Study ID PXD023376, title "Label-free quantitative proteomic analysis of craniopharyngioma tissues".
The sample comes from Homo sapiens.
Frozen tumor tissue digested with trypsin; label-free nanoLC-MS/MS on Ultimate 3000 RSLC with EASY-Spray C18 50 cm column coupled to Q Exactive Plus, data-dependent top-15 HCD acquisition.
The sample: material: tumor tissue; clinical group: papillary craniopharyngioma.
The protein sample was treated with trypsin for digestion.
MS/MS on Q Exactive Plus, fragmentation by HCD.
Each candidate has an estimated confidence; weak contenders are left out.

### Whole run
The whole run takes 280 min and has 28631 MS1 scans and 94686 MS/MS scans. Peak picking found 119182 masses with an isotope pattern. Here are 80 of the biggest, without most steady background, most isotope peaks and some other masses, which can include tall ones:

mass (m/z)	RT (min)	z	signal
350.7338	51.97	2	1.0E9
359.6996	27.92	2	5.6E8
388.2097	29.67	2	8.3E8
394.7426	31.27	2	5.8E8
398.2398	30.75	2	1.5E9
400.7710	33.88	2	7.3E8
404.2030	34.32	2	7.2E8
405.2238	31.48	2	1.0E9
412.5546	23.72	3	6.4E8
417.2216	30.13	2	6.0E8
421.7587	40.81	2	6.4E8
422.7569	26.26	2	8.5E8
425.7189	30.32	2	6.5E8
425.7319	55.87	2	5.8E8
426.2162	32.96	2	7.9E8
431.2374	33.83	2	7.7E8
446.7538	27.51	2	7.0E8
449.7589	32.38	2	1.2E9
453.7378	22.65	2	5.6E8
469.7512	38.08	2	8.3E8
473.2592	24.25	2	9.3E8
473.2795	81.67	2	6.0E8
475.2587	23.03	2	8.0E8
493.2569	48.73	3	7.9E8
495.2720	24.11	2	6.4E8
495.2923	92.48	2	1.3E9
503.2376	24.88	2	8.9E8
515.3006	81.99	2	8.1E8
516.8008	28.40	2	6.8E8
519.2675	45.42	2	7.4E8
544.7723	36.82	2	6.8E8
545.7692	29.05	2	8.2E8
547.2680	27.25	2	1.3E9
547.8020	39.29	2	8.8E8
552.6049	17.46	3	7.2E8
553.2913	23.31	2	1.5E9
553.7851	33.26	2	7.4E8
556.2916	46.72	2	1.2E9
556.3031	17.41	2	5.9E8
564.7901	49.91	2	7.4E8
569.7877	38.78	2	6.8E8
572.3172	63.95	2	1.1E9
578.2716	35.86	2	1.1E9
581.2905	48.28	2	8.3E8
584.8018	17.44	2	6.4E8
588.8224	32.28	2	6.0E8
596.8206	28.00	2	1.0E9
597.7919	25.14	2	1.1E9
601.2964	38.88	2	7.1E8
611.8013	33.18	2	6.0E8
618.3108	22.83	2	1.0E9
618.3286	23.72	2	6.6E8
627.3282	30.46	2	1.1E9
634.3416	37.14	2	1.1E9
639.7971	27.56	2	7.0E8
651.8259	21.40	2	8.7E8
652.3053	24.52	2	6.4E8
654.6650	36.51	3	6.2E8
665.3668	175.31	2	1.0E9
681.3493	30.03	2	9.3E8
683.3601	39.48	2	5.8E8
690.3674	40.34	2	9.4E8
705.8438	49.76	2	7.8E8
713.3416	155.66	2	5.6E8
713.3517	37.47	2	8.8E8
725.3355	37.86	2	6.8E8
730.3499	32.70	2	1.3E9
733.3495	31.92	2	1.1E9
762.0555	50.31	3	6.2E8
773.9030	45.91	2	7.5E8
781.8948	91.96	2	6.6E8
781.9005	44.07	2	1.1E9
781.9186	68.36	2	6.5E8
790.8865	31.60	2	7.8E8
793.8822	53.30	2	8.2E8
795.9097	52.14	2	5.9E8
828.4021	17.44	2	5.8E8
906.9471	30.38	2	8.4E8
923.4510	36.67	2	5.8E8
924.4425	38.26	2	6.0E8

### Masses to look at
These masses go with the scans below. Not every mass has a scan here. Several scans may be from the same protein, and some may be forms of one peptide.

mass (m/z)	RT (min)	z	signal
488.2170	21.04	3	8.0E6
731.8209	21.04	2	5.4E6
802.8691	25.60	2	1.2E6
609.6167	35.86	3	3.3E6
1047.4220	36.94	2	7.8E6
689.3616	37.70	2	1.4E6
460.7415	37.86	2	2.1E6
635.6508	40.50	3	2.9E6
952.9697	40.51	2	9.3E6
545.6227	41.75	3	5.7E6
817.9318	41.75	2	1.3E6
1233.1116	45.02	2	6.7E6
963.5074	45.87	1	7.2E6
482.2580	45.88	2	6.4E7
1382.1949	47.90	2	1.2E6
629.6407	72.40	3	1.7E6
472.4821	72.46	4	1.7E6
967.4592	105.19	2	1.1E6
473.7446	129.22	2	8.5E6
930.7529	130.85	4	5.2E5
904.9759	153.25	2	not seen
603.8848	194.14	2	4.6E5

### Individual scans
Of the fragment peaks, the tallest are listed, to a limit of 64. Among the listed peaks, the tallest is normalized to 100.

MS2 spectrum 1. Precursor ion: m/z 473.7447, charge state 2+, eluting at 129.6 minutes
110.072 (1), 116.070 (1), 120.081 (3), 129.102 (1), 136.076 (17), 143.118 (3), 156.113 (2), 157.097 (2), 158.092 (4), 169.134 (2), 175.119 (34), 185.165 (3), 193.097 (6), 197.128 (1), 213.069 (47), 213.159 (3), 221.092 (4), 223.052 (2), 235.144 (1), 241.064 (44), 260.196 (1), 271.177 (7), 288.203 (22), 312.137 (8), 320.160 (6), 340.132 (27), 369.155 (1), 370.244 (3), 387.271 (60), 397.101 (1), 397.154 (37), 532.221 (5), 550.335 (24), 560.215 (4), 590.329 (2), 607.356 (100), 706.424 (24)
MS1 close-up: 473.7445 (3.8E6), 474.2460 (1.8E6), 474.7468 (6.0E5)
Likeliest peptide: C(+39.99)PVGYVLR
Confidence in the match: 75%
Other possibilities: none close
From: Fibrillin-1 (FBN1, P35555), if the peptide is right
Peak labels: {"129.102": "int(VG-CO)", "136.076": "immonium Y", "157.097": "int(VG)", "158.092": "y1-NH3", "169.134": "int(PV-CO)", "175.119": "y1", "185.165": "int(VL-CO)", "193.097": "int(GY-CO)", "197.128": "int(PV)", "213.069": "a2", "213.159": "int(VL)", "221.092": "int(GY)", "223.052": "b2-H2O", "241.064": "b2", "271.177": "y2-NH3", "288.203": "y2", "312.137": "a3", "320.160": "int(VGY)", "340.132": "b3", "370.244": "y3-NH3", "387.271": "y3", "397.154": "b4", "532.221": "a5", "550.335": "y4", "560.215": "b5", "590.329": "y5-NH3", "607.356": "y5", "706.424": "y6"}

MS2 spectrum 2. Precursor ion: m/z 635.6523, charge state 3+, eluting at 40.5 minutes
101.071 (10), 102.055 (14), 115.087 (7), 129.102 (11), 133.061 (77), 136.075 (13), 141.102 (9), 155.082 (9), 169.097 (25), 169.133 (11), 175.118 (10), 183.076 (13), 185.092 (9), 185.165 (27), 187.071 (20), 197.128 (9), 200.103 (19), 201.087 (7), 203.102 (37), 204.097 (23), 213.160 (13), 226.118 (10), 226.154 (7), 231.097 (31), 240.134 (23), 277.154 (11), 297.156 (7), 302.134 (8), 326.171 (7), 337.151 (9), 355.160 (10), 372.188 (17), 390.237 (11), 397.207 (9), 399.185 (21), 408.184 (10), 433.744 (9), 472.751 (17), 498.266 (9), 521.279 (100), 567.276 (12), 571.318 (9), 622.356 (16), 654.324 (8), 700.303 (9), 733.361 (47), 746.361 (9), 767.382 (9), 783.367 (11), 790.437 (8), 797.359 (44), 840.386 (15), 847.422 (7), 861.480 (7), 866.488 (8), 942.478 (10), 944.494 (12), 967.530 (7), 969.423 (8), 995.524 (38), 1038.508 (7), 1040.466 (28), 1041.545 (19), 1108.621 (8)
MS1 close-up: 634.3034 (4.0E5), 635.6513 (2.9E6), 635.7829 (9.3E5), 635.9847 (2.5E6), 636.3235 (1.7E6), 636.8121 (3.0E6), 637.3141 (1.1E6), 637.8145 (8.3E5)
Likeliest peptide: AQGPAASAEEPKPVEAPAAN
Confidence in the match: 90%
Other possibilities: none close
From: Brain acid soluble protein 1 (BASP1, P80723)
Peak labels: {"101.071": "immonium Q", "102.055": "immonium E", "133.061": "y1", "183.076": "b2-NH3", "187.071": "y2-NH3", "200.103": "b2", "204.097": "y2", "226.118": "int(GPA)", "240.134": "int(PAA)", "297.156": "int(GPAA)", "326.171": "int(PVE)", "337.151": "b4-NH3", "355.160": "y4-NH3", "372.188": "y4", "397.207": "int(PVEA)", "408.184": "b5-NH3", "622.356": "int(PKPVEA)", "654.324": "b8", "767.382": "b16²⁺", "783.367": "b9"}

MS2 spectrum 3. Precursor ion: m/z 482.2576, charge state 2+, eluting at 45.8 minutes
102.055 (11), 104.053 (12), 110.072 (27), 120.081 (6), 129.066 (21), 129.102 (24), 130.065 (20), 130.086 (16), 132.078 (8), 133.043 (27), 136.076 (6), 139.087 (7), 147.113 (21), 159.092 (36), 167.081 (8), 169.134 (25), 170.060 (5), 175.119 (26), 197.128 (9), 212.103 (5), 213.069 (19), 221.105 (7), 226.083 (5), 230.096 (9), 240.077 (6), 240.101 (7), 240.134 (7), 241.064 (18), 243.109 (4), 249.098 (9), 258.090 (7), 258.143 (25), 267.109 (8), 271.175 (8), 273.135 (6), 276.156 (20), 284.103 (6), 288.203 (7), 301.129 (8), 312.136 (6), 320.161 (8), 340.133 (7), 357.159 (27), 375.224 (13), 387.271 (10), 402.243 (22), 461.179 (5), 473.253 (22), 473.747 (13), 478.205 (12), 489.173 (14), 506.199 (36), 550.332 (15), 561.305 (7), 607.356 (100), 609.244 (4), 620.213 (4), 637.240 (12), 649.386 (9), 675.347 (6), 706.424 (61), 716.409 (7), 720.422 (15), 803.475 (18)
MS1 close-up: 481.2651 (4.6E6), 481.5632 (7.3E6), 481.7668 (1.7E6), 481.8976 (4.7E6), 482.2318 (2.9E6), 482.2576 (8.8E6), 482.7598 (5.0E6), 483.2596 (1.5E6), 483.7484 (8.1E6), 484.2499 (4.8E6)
Likeliest peptide: C(+57.02)PVGYVLR
Confidence in the match: 99%
Other possibilities: none close
From: Fibrillin-1 (FBN1, P35555)
Peak labels: {"133.043": "a1", "136.076": "immonium Y", "175.119": "y1", "230.096": "a2", "240.077": "b2-H2O", "258.090": "b2", "271.175": "y2-NH3", "288.203": "y2", "320.161": "int(VGY)", "357.159": "b3", "387.271": "y3", "402.243": "y7²⁺", "473.253": "p-H2O²⁺", "473.747": "p-NH3²⁺", "550.332": "y4", "607.356": "y5", "706.424": "y6", "803.475": "y7"}

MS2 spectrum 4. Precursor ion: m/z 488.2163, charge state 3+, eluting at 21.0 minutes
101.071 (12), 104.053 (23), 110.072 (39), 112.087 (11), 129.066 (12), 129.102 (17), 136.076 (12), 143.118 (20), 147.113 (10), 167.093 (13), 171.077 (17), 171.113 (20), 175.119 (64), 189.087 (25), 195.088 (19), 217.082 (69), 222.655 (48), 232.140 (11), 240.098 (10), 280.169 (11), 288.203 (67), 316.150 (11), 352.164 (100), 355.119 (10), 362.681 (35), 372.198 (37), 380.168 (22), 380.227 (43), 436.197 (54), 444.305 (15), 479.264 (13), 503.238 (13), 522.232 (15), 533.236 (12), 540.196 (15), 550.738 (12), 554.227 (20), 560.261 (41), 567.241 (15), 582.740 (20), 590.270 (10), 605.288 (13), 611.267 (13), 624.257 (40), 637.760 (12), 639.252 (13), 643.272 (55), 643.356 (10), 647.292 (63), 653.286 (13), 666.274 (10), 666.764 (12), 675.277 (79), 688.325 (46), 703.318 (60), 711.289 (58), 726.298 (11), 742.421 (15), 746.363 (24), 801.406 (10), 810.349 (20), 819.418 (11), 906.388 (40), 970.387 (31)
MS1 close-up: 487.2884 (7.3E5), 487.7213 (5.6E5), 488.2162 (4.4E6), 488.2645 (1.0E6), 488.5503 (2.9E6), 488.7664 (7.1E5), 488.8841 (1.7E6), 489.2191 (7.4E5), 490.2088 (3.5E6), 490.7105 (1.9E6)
Likeliest peptide: IGQGHC(+57.02)VSGMGM(+15.99)GR
Confidence in the match: 95%
Other possibilities: none close
From: Fibrillin-1 (FBN1, P35555)
Peak labels: {"101.071": "immonium Q", "104.053": "immonium M", "110.072": "immonium H", "112.087": "immonium R-NH3", "143.118": "a2", "171.113": "b2", "175.119": "y1", "232.140": "y2", "355.119": "int(GHC(+57.02))", "372.198": "y4-CH4SO", "380.168": "int(GQGH)", "436.197": "y4", "503.238": "y5-CH4SO", "550.738": "y11-CH4SO²⁺", "554.227": "y10²⁺", "560.261": "y6-CH4SO", "567.241": "y5", "582.740": "y11²⁺", "624.257": "y6", "637.760": "y12-H2O²⁺", "647.292": "y7-CH4SO", "653.286": "b6", "666.274": "y13-H2O²⁺", "666.764": "y13-NH3²⁺", "675.277": "y13²⁺", "711.289": "y7", "746.363": "y8-CH4SO", "906.388": "y9-CH4SO", "970.387": "y9"}

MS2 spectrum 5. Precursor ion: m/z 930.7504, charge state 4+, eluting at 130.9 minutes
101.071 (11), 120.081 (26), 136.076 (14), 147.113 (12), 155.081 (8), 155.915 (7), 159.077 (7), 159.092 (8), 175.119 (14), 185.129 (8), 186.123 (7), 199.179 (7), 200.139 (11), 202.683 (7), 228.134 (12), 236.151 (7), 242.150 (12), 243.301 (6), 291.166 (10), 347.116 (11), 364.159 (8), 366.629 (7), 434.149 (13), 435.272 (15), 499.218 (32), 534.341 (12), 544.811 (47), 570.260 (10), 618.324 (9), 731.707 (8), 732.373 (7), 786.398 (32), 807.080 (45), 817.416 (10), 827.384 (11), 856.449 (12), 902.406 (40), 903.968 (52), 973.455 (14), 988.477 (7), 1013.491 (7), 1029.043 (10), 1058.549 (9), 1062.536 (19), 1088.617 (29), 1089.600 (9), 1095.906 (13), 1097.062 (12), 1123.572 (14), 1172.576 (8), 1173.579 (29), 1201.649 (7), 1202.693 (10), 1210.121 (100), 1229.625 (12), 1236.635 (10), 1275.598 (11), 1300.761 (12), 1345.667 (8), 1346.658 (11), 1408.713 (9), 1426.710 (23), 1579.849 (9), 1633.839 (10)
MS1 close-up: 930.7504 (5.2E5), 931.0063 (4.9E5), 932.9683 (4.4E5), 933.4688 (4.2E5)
Likeliest peptide: LALHVLQQQGLVPEHVESRPLYSPLQPDIEQGK via the M+1 peak
Confidence in the match: 70%
Other possibilities: LALHVLQQ(+0.98)QGLVPEHVESRPLYSPLQPDIEQGK, probability 10%; LALHVLQ(+0.98)QQGLVPEHVESRPLYSPLQPDIEQGK, probability 5%
From: Dysferlin (DYSF, O75923)
Peak labels, assuming the first: {"101.071": "immonium Q", "136.076": "immonium Y", "147.113": "y1", "185.129": "b2", "186.123": "y2-H2O", "364.159": "int(PEH)", "435.272": "b4", "534.341": "b5", "544.811": "b10²⁺", "731.707": "y19³⁺", "786.398": "y7", "807.080": "y21³⁺", "1088.617": "b10", "1097.062": "y19²⁺", "1210.121": "y21²⁺", "1300.761": "b12", "1408.713": "y25²⁺", "1633.839": "y29-H2O²⁺"}

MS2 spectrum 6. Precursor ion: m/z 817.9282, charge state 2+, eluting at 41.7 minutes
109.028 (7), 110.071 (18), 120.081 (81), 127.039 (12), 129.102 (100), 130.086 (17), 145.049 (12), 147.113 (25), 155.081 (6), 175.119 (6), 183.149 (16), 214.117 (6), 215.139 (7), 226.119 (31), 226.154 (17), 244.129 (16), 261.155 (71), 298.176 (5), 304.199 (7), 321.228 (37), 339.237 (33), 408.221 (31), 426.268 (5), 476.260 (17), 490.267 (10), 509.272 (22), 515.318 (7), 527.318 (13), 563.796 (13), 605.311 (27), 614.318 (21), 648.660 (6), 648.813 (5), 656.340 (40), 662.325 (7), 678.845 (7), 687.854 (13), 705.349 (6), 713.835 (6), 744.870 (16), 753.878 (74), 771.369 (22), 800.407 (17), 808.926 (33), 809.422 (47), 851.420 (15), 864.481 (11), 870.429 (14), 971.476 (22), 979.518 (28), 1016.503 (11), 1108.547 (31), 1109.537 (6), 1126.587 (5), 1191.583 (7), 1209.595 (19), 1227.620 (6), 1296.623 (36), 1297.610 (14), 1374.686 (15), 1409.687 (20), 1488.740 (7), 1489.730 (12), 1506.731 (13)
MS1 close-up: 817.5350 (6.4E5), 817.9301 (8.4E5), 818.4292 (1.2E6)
Likeliest peptide: KPISTHTVDFTFNK
Confidence in the match: 99%
Other possibilities: none close
From: Integrin beta-5 (ITGB5, P18084)
Peak labels: {"110.071": "immonium H", "120.081": "immonium F", "129.102": "y1-H2O", "130.086": "y1-NH3", "147.113": "y1", "226.154": "b2", "244.129": "y2-NH3", "261.155": "y2", "298.176": "int(PIS)", "321.228": "b3-H2O", "339.237": "b3", "408.221": "y3", "426.268": "b4", "490.267": "b9²⁺", "509.272": "y4", "527.318": "b5", "563.796": "b10²⁺", "614.318": "b11²⁺", "648.813": "y11²⁺", "656.340": "y5", "678.845": "b12-H2O²⁺", "687.854": "b12²⁺", "705.349": "y12²⁺", "744.870": "b13²⁺", "753.878": "y13²⁺", "771.369": "y6", "808.926": "p-H2O²⁺", "809.422": "p-NH3²⁺", "864.481": "b8", "870.429": "y7", "971.476": "y8", "979.518": "b9", "1108.547": "y9", "1126.587": "b10", "1191.583": "y10-H2O", "1209.595": "y10", "1227.620": "b11", "1296.623": "y11", "1374.686": "b12", "1409.687": "y12", "1488.740": "b13", "1489.730": "y13-NH3", "1506.731": "y13"}

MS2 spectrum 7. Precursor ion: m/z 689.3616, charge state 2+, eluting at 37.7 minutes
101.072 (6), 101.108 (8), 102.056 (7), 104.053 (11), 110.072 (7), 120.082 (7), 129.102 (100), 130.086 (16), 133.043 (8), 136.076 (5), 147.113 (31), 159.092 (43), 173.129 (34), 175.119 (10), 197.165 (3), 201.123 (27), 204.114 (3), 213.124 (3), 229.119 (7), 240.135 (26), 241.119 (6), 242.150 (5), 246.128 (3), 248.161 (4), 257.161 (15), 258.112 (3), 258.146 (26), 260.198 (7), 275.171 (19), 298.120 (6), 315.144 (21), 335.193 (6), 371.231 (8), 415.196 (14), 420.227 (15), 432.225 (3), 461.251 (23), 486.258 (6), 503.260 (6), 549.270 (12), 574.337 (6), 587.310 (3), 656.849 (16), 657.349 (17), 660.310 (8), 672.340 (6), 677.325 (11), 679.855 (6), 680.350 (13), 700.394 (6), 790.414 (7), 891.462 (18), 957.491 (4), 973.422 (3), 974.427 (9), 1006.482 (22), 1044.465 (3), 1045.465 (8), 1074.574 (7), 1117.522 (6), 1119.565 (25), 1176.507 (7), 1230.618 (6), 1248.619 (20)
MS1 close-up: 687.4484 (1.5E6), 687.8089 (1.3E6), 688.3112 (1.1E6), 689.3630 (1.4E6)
Likeliest peptide: KELDTIQEC(+57.02)IK via the M+1 peak
Confidence in the match: 99%
Other possibilities: none close
From: Uveal autoantigen with coiled-coil domains and ankyrin repeats (UACA, Q9BZF9)
Peak labels: {"101.072": "immonium Q", "101.108": "a1", "102.056": "immonium E", "129.102": "y1-H2O", "130.086": "y1-NH3", "133.043": "immonium C(cam)", "147.113": "y1", "240.135": "b2-H2O", "241.119": "b2-NH3", "258.146": "b2", "260.198": "y2", "371.231": "b3", "420.227": "y3", "486.258": "b4", "549.270": "y4", "587.310": "b5", "660.310": "y5-NH3", "677.325": "y5", "679.855": "p-H2O²⁺", "680.350": "p-NH3²⁺", "700.394": "b6", "790.414": "y6", "891.462": "y7", "957.491": "b8", "1006.482": "y8", "1117.522": "b9", "1119.565": "y9", "1230.618": "b10", "1248.619": "y10"}

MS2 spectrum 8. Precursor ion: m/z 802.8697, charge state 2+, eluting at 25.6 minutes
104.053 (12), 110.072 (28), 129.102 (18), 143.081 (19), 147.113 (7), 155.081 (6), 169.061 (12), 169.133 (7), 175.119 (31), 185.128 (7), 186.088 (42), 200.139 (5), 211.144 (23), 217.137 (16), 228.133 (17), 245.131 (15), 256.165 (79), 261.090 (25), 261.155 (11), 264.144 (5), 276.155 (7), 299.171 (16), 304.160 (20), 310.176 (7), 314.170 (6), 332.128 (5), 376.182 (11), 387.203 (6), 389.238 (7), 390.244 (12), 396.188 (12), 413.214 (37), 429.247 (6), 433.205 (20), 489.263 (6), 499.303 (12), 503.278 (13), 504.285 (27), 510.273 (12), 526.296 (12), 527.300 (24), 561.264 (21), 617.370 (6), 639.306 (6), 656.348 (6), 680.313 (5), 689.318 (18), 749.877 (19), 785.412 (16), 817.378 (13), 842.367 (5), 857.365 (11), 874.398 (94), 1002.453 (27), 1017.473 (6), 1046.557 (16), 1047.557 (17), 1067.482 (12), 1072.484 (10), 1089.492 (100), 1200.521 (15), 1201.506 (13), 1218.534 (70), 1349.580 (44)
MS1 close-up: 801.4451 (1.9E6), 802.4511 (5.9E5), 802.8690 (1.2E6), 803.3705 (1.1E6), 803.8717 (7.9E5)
Likeliest peptide: AALMESQGQQQEER
Confidence in the match: 99%
Other possibilities: none close
From: Nuclear mitotic apparatus protein 1 (NUMA1, Q14980)
Peak labels: {"104.053": "immonium M", "143.081": "b2", "175.119": "y1", "185.128": "int(AL)", "186.088": "int(QG)", "217.137": "int(LM-CO)", "245.131": "int(LM)", "256.165": "b3", "261.090": "int(ME)", "304.160": "y2", "387.203": "b4", "433.205": "y3", "561.264": "y4", "689.318": "y5", "817.378": "y6", "857.365": "y7-NH3", "874.398": "y7", "1002.453": "y8", "1089.492": "y9", "1200.521": "y10-H2O", "1201.506": "y10-NH3", "1218.534": "y10", "1349.580": "y11"}

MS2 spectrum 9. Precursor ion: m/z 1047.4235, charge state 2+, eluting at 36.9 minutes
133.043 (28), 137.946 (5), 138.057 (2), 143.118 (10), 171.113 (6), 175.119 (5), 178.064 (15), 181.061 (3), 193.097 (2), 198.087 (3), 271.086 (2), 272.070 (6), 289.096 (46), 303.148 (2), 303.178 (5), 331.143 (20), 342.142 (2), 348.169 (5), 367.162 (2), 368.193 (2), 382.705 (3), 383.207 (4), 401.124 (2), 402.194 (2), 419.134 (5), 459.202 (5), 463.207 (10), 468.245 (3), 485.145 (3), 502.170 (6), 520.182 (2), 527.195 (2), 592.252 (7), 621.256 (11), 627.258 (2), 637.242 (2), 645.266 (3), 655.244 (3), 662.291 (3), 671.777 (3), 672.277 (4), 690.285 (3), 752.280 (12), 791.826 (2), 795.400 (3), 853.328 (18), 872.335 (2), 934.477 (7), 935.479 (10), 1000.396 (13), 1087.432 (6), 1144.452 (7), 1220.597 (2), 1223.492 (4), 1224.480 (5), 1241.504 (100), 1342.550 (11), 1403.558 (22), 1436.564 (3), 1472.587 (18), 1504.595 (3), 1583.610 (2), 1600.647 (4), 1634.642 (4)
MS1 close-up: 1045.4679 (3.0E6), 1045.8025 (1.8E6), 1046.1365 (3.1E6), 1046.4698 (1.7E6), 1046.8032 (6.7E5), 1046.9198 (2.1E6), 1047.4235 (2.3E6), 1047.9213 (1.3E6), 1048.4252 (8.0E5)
Likeliest peptide: unidentified

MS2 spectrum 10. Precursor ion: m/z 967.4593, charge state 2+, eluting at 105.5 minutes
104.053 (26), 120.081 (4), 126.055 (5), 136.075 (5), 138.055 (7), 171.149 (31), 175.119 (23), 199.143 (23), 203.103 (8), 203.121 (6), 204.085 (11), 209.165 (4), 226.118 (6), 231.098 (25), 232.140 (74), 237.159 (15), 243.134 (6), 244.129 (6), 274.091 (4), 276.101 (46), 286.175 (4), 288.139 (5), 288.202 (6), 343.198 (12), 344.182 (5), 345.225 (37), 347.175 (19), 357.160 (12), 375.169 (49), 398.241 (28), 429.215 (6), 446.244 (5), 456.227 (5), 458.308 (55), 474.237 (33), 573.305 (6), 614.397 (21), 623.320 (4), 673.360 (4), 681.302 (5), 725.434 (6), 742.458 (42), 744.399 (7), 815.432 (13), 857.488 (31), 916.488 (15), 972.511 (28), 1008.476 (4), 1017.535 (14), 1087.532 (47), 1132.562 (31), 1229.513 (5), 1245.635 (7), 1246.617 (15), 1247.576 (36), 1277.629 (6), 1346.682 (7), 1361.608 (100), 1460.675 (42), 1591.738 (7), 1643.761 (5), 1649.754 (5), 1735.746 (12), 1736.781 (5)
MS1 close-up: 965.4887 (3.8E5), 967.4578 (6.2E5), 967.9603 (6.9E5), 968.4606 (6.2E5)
Likeliest peptide: VVSGMVNC(+57.02)N(+0.98)DDQGVLLGR
Confidence in the match: 99%
Other possibilities: none close
From: Protein-glutamine gamma-glutamyltransferase 2 (TGM2, P21980)
Peak labels: {"104.053": "immonium M", "171.149": "a2", "175.119": "y1", "199.143": "b2", "226.118": "int(VSG-H2O)", "232.140": "y2", "244.129": "int(VSG)", "276.101": "int(SGM)", "286.175": "b3", "288.139": "int(GMV)", "343.198": "b4", "345.225": "y3", "375.169": "int(VSGM)", "398.241": "int(QGVL)", "446.244": "a5", "456.227": "b5-H2O", "458.308": "y4", "474.237": "b5", "573.305": "b6", "614.397": "y6", "681.302": "y12²⁺", "725.434": "y7-NH3", "742.458": "y7", "857.488": "y8", "972.511": "y9", "1087.532": "y10", "1247.576": "y11", "1361.608": "y12", "1460.675": "y13", "1591.738": "y14", "1735.746": "y16"}

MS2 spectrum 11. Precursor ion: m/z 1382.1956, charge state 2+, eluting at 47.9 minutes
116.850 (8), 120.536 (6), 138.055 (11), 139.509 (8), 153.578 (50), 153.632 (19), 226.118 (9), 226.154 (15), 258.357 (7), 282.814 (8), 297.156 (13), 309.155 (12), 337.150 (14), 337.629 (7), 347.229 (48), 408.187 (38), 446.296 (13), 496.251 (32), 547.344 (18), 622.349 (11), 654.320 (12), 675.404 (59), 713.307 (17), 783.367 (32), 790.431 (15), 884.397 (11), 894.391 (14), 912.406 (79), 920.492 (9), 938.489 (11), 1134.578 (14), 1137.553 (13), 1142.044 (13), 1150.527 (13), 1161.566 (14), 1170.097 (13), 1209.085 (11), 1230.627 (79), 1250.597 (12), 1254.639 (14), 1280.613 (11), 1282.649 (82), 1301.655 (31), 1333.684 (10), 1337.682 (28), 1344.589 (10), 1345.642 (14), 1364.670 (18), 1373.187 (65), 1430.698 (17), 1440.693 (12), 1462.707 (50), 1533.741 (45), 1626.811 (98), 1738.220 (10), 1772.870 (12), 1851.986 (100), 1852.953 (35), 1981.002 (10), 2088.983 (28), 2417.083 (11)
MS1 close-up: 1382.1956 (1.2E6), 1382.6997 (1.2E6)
Relative to scan 2, this peptide measures about 858.44 Da heavier. The peaks in common include that scan's b8 and b9. Shifted by that mass: that scan's y4 to 1230.627 (y12 here).
Likeliest peptide: AQGPAASAEEPKPVEAPAANSDQTVTVK
Confidence in the match: 99%
Other possibilities: none close
From: Brain acid soluble protein 1 (BASP1, P80723)
Peak labels: {"226.118": "int(GPA)", "226.154": "int(PK)", "297.156": "int(GPAA)", "337.150": "b4-NH3", "347.229": "y3", "408.187": "b5-NH3", "446.296": "y4", "496.251": "b6", "547.344": "y5", "654.320": "b8", "675.404": "y6", "783.367": "b9", "790.431": "y7", "894.391": "b10-H2O", "912.406": "b10", "1134.578": "y22²⁺", "1137.553": "b12", "1150.527": "b24-H2O²⁺", "1161.566": "y23-NH3²⁺", "1170.097": "y23²⁺", "1209.085": "b25²⁺", "1230.627": "y12", "1250.597": "b26-H2O²⁺", "1282.649": "y26²⁺", "1301.655": "y13", "1333.684": "b14", "1337.682": "y27-H2O²⁺", "1373.187": "p-H2O²⁺", "1430.698": "y14", "1462.707": "b15", "1533.741": "b16", "1626.811": "y16", "1772.870": "b19", "1851.986": "y18", "1981.002": "y19", "2088.983": "b22"}

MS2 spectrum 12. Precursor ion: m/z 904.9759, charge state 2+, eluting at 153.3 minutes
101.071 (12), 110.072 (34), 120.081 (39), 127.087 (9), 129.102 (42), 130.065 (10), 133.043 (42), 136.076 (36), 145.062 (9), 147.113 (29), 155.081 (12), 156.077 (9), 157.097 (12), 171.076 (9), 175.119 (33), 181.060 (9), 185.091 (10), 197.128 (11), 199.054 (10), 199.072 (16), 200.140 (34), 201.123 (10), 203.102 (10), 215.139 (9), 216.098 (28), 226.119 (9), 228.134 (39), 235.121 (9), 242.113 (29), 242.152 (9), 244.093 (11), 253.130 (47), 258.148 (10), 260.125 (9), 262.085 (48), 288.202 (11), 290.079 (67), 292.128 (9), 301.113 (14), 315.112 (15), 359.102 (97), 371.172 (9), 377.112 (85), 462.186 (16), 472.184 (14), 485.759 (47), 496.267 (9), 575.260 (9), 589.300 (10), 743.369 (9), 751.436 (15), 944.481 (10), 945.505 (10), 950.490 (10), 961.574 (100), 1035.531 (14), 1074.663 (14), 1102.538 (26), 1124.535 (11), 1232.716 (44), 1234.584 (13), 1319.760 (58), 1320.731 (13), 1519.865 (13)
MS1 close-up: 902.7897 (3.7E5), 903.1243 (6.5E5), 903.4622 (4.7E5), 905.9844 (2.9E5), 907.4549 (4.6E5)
Likeliest peptide: C(+57.02)ESISGTLPISYQLLK
Confidence in the match: 99%
Other possibilities: none close
From: Platelet endothelial cell adhesion molecule (PECAM1, P16284)
Peak labels: {"101.071": "immonium Q", "129.102": "y1-H2O", "133.043": "a1", "136.076": "immonium Y", "145.062": "int(SG)", "147.113": "y1", "197.128": "int(TL-H2O)", "201.123": "int(SI)", "215.139": "int(TL)", "242.152": "int(QL)", "262.085": "a2", "290.079": "b2", "292.128": "int(YQ)", "359.102": "b3-H2O", "377.112": "b3", "472.184": "b4-H2O", "589.300": "int(PISYQ)", "751.436": "y6", "961.574": "y8", "1074.663": "y9", "1232.716": "y11", "1319.760": "y12", "1519.865": "y14"}

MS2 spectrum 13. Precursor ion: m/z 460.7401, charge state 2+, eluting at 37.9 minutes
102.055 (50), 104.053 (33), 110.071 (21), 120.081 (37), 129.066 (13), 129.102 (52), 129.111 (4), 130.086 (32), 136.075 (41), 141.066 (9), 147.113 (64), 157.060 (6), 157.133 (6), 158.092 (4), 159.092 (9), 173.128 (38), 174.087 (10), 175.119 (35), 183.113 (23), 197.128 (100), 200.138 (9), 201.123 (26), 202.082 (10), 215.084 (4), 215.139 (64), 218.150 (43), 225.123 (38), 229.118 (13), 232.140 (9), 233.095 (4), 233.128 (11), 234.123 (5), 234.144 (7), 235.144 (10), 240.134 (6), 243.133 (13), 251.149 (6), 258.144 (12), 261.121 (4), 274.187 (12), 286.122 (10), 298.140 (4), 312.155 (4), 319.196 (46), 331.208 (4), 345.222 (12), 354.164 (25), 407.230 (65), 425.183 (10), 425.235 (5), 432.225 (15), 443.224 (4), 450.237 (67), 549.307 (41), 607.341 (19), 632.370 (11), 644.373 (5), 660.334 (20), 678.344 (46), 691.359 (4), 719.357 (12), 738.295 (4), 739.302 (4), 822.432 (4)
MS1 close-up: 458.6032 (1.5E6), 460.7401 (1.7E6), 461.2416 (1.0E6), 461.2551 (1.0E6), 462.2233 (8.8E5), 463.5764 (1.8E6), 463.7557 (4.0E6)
Likeliest peptide: ELEVMTAK
Confidence in the match: 99%
Other possibilities: none close
From: Nuclear mitotic apparatus protein 1 (NUMA1, Q14980)
Peak labels: {"102.055": "a1", "104.053": "immonium M", "129.102": "y1-H2O", "130.086": "y1-NH3", "147.113": "y1", "200.138": "y2-H2O", "201.123": "y2-NH3", "215.084": "int(MT-H2O)", "215.139": "a2", "218.150": "y2", "225.123": "b2-H2O", "229.118": "int(EV)", "233.095": "int(MT)", "243.133": "b2", "319.196": "y3", "354.164": "b3-H2O", "432.225": "y4-H2O", "450.237": "y4", "549.307": "y5", "660.334": "y6-H2O", "678.344": "y6"}

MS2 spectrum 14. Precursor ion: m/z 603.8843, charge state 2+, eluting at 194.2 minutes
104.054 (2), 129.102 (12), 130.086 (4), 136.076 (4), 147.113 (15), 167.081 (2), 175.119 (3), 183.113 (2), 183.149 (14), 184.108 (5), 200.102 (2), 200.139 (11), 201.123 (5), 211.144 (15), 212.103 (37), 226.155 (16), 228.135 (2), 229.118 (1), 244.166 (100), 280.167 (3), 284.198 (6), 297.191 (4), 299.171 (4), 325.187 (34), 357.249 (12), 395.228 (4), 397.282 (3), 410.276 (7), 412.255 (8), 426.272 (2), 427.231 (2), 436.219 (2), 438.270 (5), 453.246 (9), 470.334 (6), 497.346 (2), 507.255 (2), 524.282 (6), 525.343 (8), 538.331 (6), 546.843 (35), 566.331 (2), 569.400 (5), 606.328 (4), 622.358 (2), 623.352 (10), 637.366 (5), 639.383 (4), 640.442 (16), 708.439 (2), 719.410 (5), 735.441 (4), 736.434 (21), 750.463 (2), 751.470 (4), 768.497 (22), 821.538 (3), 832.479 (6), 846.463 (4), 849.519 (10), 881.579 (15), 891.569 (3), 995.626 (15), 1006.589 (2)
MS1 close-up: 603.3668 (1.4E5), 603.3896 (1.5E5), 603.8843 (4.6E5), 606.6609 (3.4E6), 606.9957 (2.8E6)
Likeliest peptide: KGSLLHLTLPK
Confidence in the match: 95%
Other possibilities: none close
From: Ubiquitin carboxyl-terminal hydrolase 19 (USP19, O94966)
Peak labels: {"129.102": "y1-H2O", "130.086": "y1-NH3", "147.113": "y1", "226.155": "y2-H2O", "244.166": "y2", "357.249": "y3", "708.439": "y6"}

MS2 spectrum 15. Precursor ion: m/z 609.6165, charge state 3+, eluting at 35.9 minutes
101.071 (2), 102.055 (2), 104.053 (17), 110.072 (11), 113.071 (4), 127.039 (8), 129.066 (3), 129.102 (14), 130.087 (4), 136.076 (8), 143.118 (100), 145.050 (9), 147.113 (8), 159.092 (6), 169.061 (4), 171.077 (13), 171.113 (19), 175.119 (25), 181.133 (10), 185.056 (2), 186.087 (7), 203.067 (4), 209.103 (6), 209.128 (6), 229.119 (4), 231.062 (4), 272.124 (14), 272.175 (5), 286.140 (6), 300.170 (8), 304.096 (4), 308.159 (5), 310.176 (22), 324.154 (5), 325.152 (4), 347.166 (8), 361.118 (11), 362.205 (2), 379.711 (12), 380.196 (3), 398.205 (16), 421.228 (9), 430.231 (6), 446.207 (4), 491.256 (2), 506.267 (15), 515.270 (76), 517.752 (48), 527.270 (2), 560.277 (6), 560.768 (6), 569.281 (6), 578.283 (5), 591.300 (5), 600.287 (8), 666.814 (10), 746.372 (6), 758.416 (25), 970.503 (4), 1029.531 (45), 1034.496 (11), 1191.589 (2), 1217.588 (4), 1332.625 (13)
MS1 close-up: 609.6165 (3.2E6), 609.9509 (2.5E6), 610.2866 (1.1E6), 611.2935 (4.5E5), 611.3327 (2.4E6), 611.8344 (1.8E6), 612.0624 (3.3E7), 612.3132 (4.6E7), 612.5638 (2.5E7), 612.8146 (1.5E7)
Likeliest peptide: none found

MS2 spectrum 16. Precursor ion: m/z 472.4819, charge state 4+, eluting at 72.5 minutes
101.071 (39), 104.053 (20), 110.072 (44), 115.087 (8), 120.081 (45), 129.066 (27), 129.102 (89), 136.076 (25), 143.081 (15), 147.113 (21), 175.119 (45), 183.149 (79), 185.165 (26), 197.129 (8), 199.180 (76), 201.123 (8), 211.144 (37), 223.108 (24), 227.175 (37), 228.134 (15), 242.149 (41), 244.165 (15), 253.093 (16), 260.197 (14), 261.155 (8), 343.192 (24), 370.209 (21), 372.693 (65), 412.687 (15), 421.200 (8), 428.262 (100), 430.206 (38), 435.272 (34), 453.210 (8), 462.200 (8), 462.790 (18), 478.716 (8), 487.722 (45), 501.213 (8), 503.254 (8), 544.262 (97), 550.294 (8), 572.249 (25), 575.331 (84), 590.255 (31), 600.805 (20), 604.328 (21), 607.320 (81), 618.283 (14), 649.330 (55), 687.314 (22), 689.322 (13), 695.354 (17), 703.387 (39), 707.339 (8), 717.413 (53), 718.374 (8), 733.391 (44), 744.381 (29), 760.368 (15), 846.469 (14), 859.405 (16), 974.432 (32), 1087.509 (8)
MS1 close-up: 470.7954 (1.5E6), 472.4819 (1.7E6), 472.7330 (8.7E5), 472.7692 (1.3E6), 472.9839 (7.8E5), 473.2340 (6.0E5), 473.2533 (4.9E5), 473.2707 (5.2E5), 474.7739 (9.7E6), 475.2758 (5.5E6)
Likeliest peptide: AGSMKDPLLDDHGDFIR
Confidence in the match: 99%
Other possibilities: none close
From: Unconventional myosin-VI (MYO6, Q9UM54)
Peak labels: {"101.071": "a2", "104.053": "immonium M", "110.072": "immonium H", "120.081": "immonium F", "129.066": "b2", "175.119": "y1", "183.149": "int(PL-CO)", "199.180": "int(LL-CO)", "211.144": "int(PL)", "227.175": "int(LL)", "253.093": "int(DH)", "372.693": "y6²⁺", "421.200": "y7-H2O²⁺", "430.206": "y7²⁺", "435.272": "y3", "462.200": "int(SMKD)", "478.716": "y8-H2O²⁺", "487.722": "y8²⁺", "544.262": "y9²⁺", "550.294": "y4", "572.249": "b6-H2O", "590.255": "b6", "600.805": "y10²⁺", "607.320": "y5", "649.330": "y11²⁺", "687.314": "b7", "744.381": "y6", "859.405": "y7", "974.432": "y8", "1087.509": "y9"}

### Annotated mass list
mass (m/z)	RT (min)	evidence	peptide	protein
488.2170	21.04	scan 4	IGQGHC(+57.02)VSGMGM(+15.99)GR	FBN1
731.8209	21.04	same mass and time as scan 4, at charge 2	IGQGHC(+57.02)VSGMGM(+15.99)GR	FBN1
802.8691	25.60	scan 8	AALMESQGQQQEER	NUMA1
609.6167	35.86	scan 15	unknown	-
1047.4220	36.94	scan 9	unknown	-
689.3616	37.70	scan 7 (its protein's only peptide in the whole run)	KELDTIQEC(+57.02)IK via the M+1 peak	UACA (rests on one peptide)
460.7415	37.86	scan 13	ELEVMTAK	NUMA1
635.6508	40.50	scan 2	AQGPAASAEEPKPVEAPAAN	BASP1
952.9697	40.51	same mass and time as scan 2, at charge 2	AQGPAASAEEPKPVEAPAAN	BASP1
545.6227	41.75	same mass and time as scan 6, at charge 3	KPISTHTVDFTFNK	ITGB5
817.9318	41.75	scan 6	KPISTHTVDFTFNK	ITGB5
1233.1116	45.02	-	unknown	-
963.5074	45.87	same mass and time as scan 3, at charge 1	C(+57.02)PVGYVLR	FBN1
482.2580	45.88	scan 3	C(+57.02)PVGYVLR	FBN1
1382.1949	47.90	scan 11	AQGPAASAEEPKPVEAPAANSDQTVTVK	BASP1
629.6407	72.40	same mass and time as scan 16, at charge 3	AGSMKDPLLDDHGDFIR	MYO6
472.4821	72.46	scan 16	AGSMKDPLLDDHGDFIR	MYO6
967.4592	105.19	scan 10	VVSGMVNC(+57.02)N(+0.98)DDQGVLLGR	TGM2
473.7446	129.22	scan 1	C(+39.99)PVGYVLR (uncertain)	FBN1, if the peptide is right
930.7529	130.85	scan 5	LALHVLQQQGLVPEHVESRPLYSPLQPDIEQGK via the M+1 peak (modification uncertain)	DYSF
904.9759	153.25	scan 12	C(+57.02)ESISGTLPISYQLLK	PECAM1
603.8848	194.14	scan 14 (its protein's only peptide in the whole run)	KGSLLHLTLPK	USP19 (rests on one peptide)

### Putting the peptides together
- Scans 2 and 11: 2 peptides of Brain acid soluble protein 1 (BASP1, P80723). These scans cover residues 199-226 of its 227 residues.
- Scans 3 and 4: 2 peptides of Fibrillin-1 (FBN1, P35555). These scans cover residues 2232-2239 and 2681-2694 of its 2871 residues. Scan 1 may belong here too.
- Scans 8 and 13: 2 peptides of Nuclear mitotic apparatus protein 1 (NUMA1, Q14980). These scans cover residues 986-999 and 1504-1511 of its 2115 residues.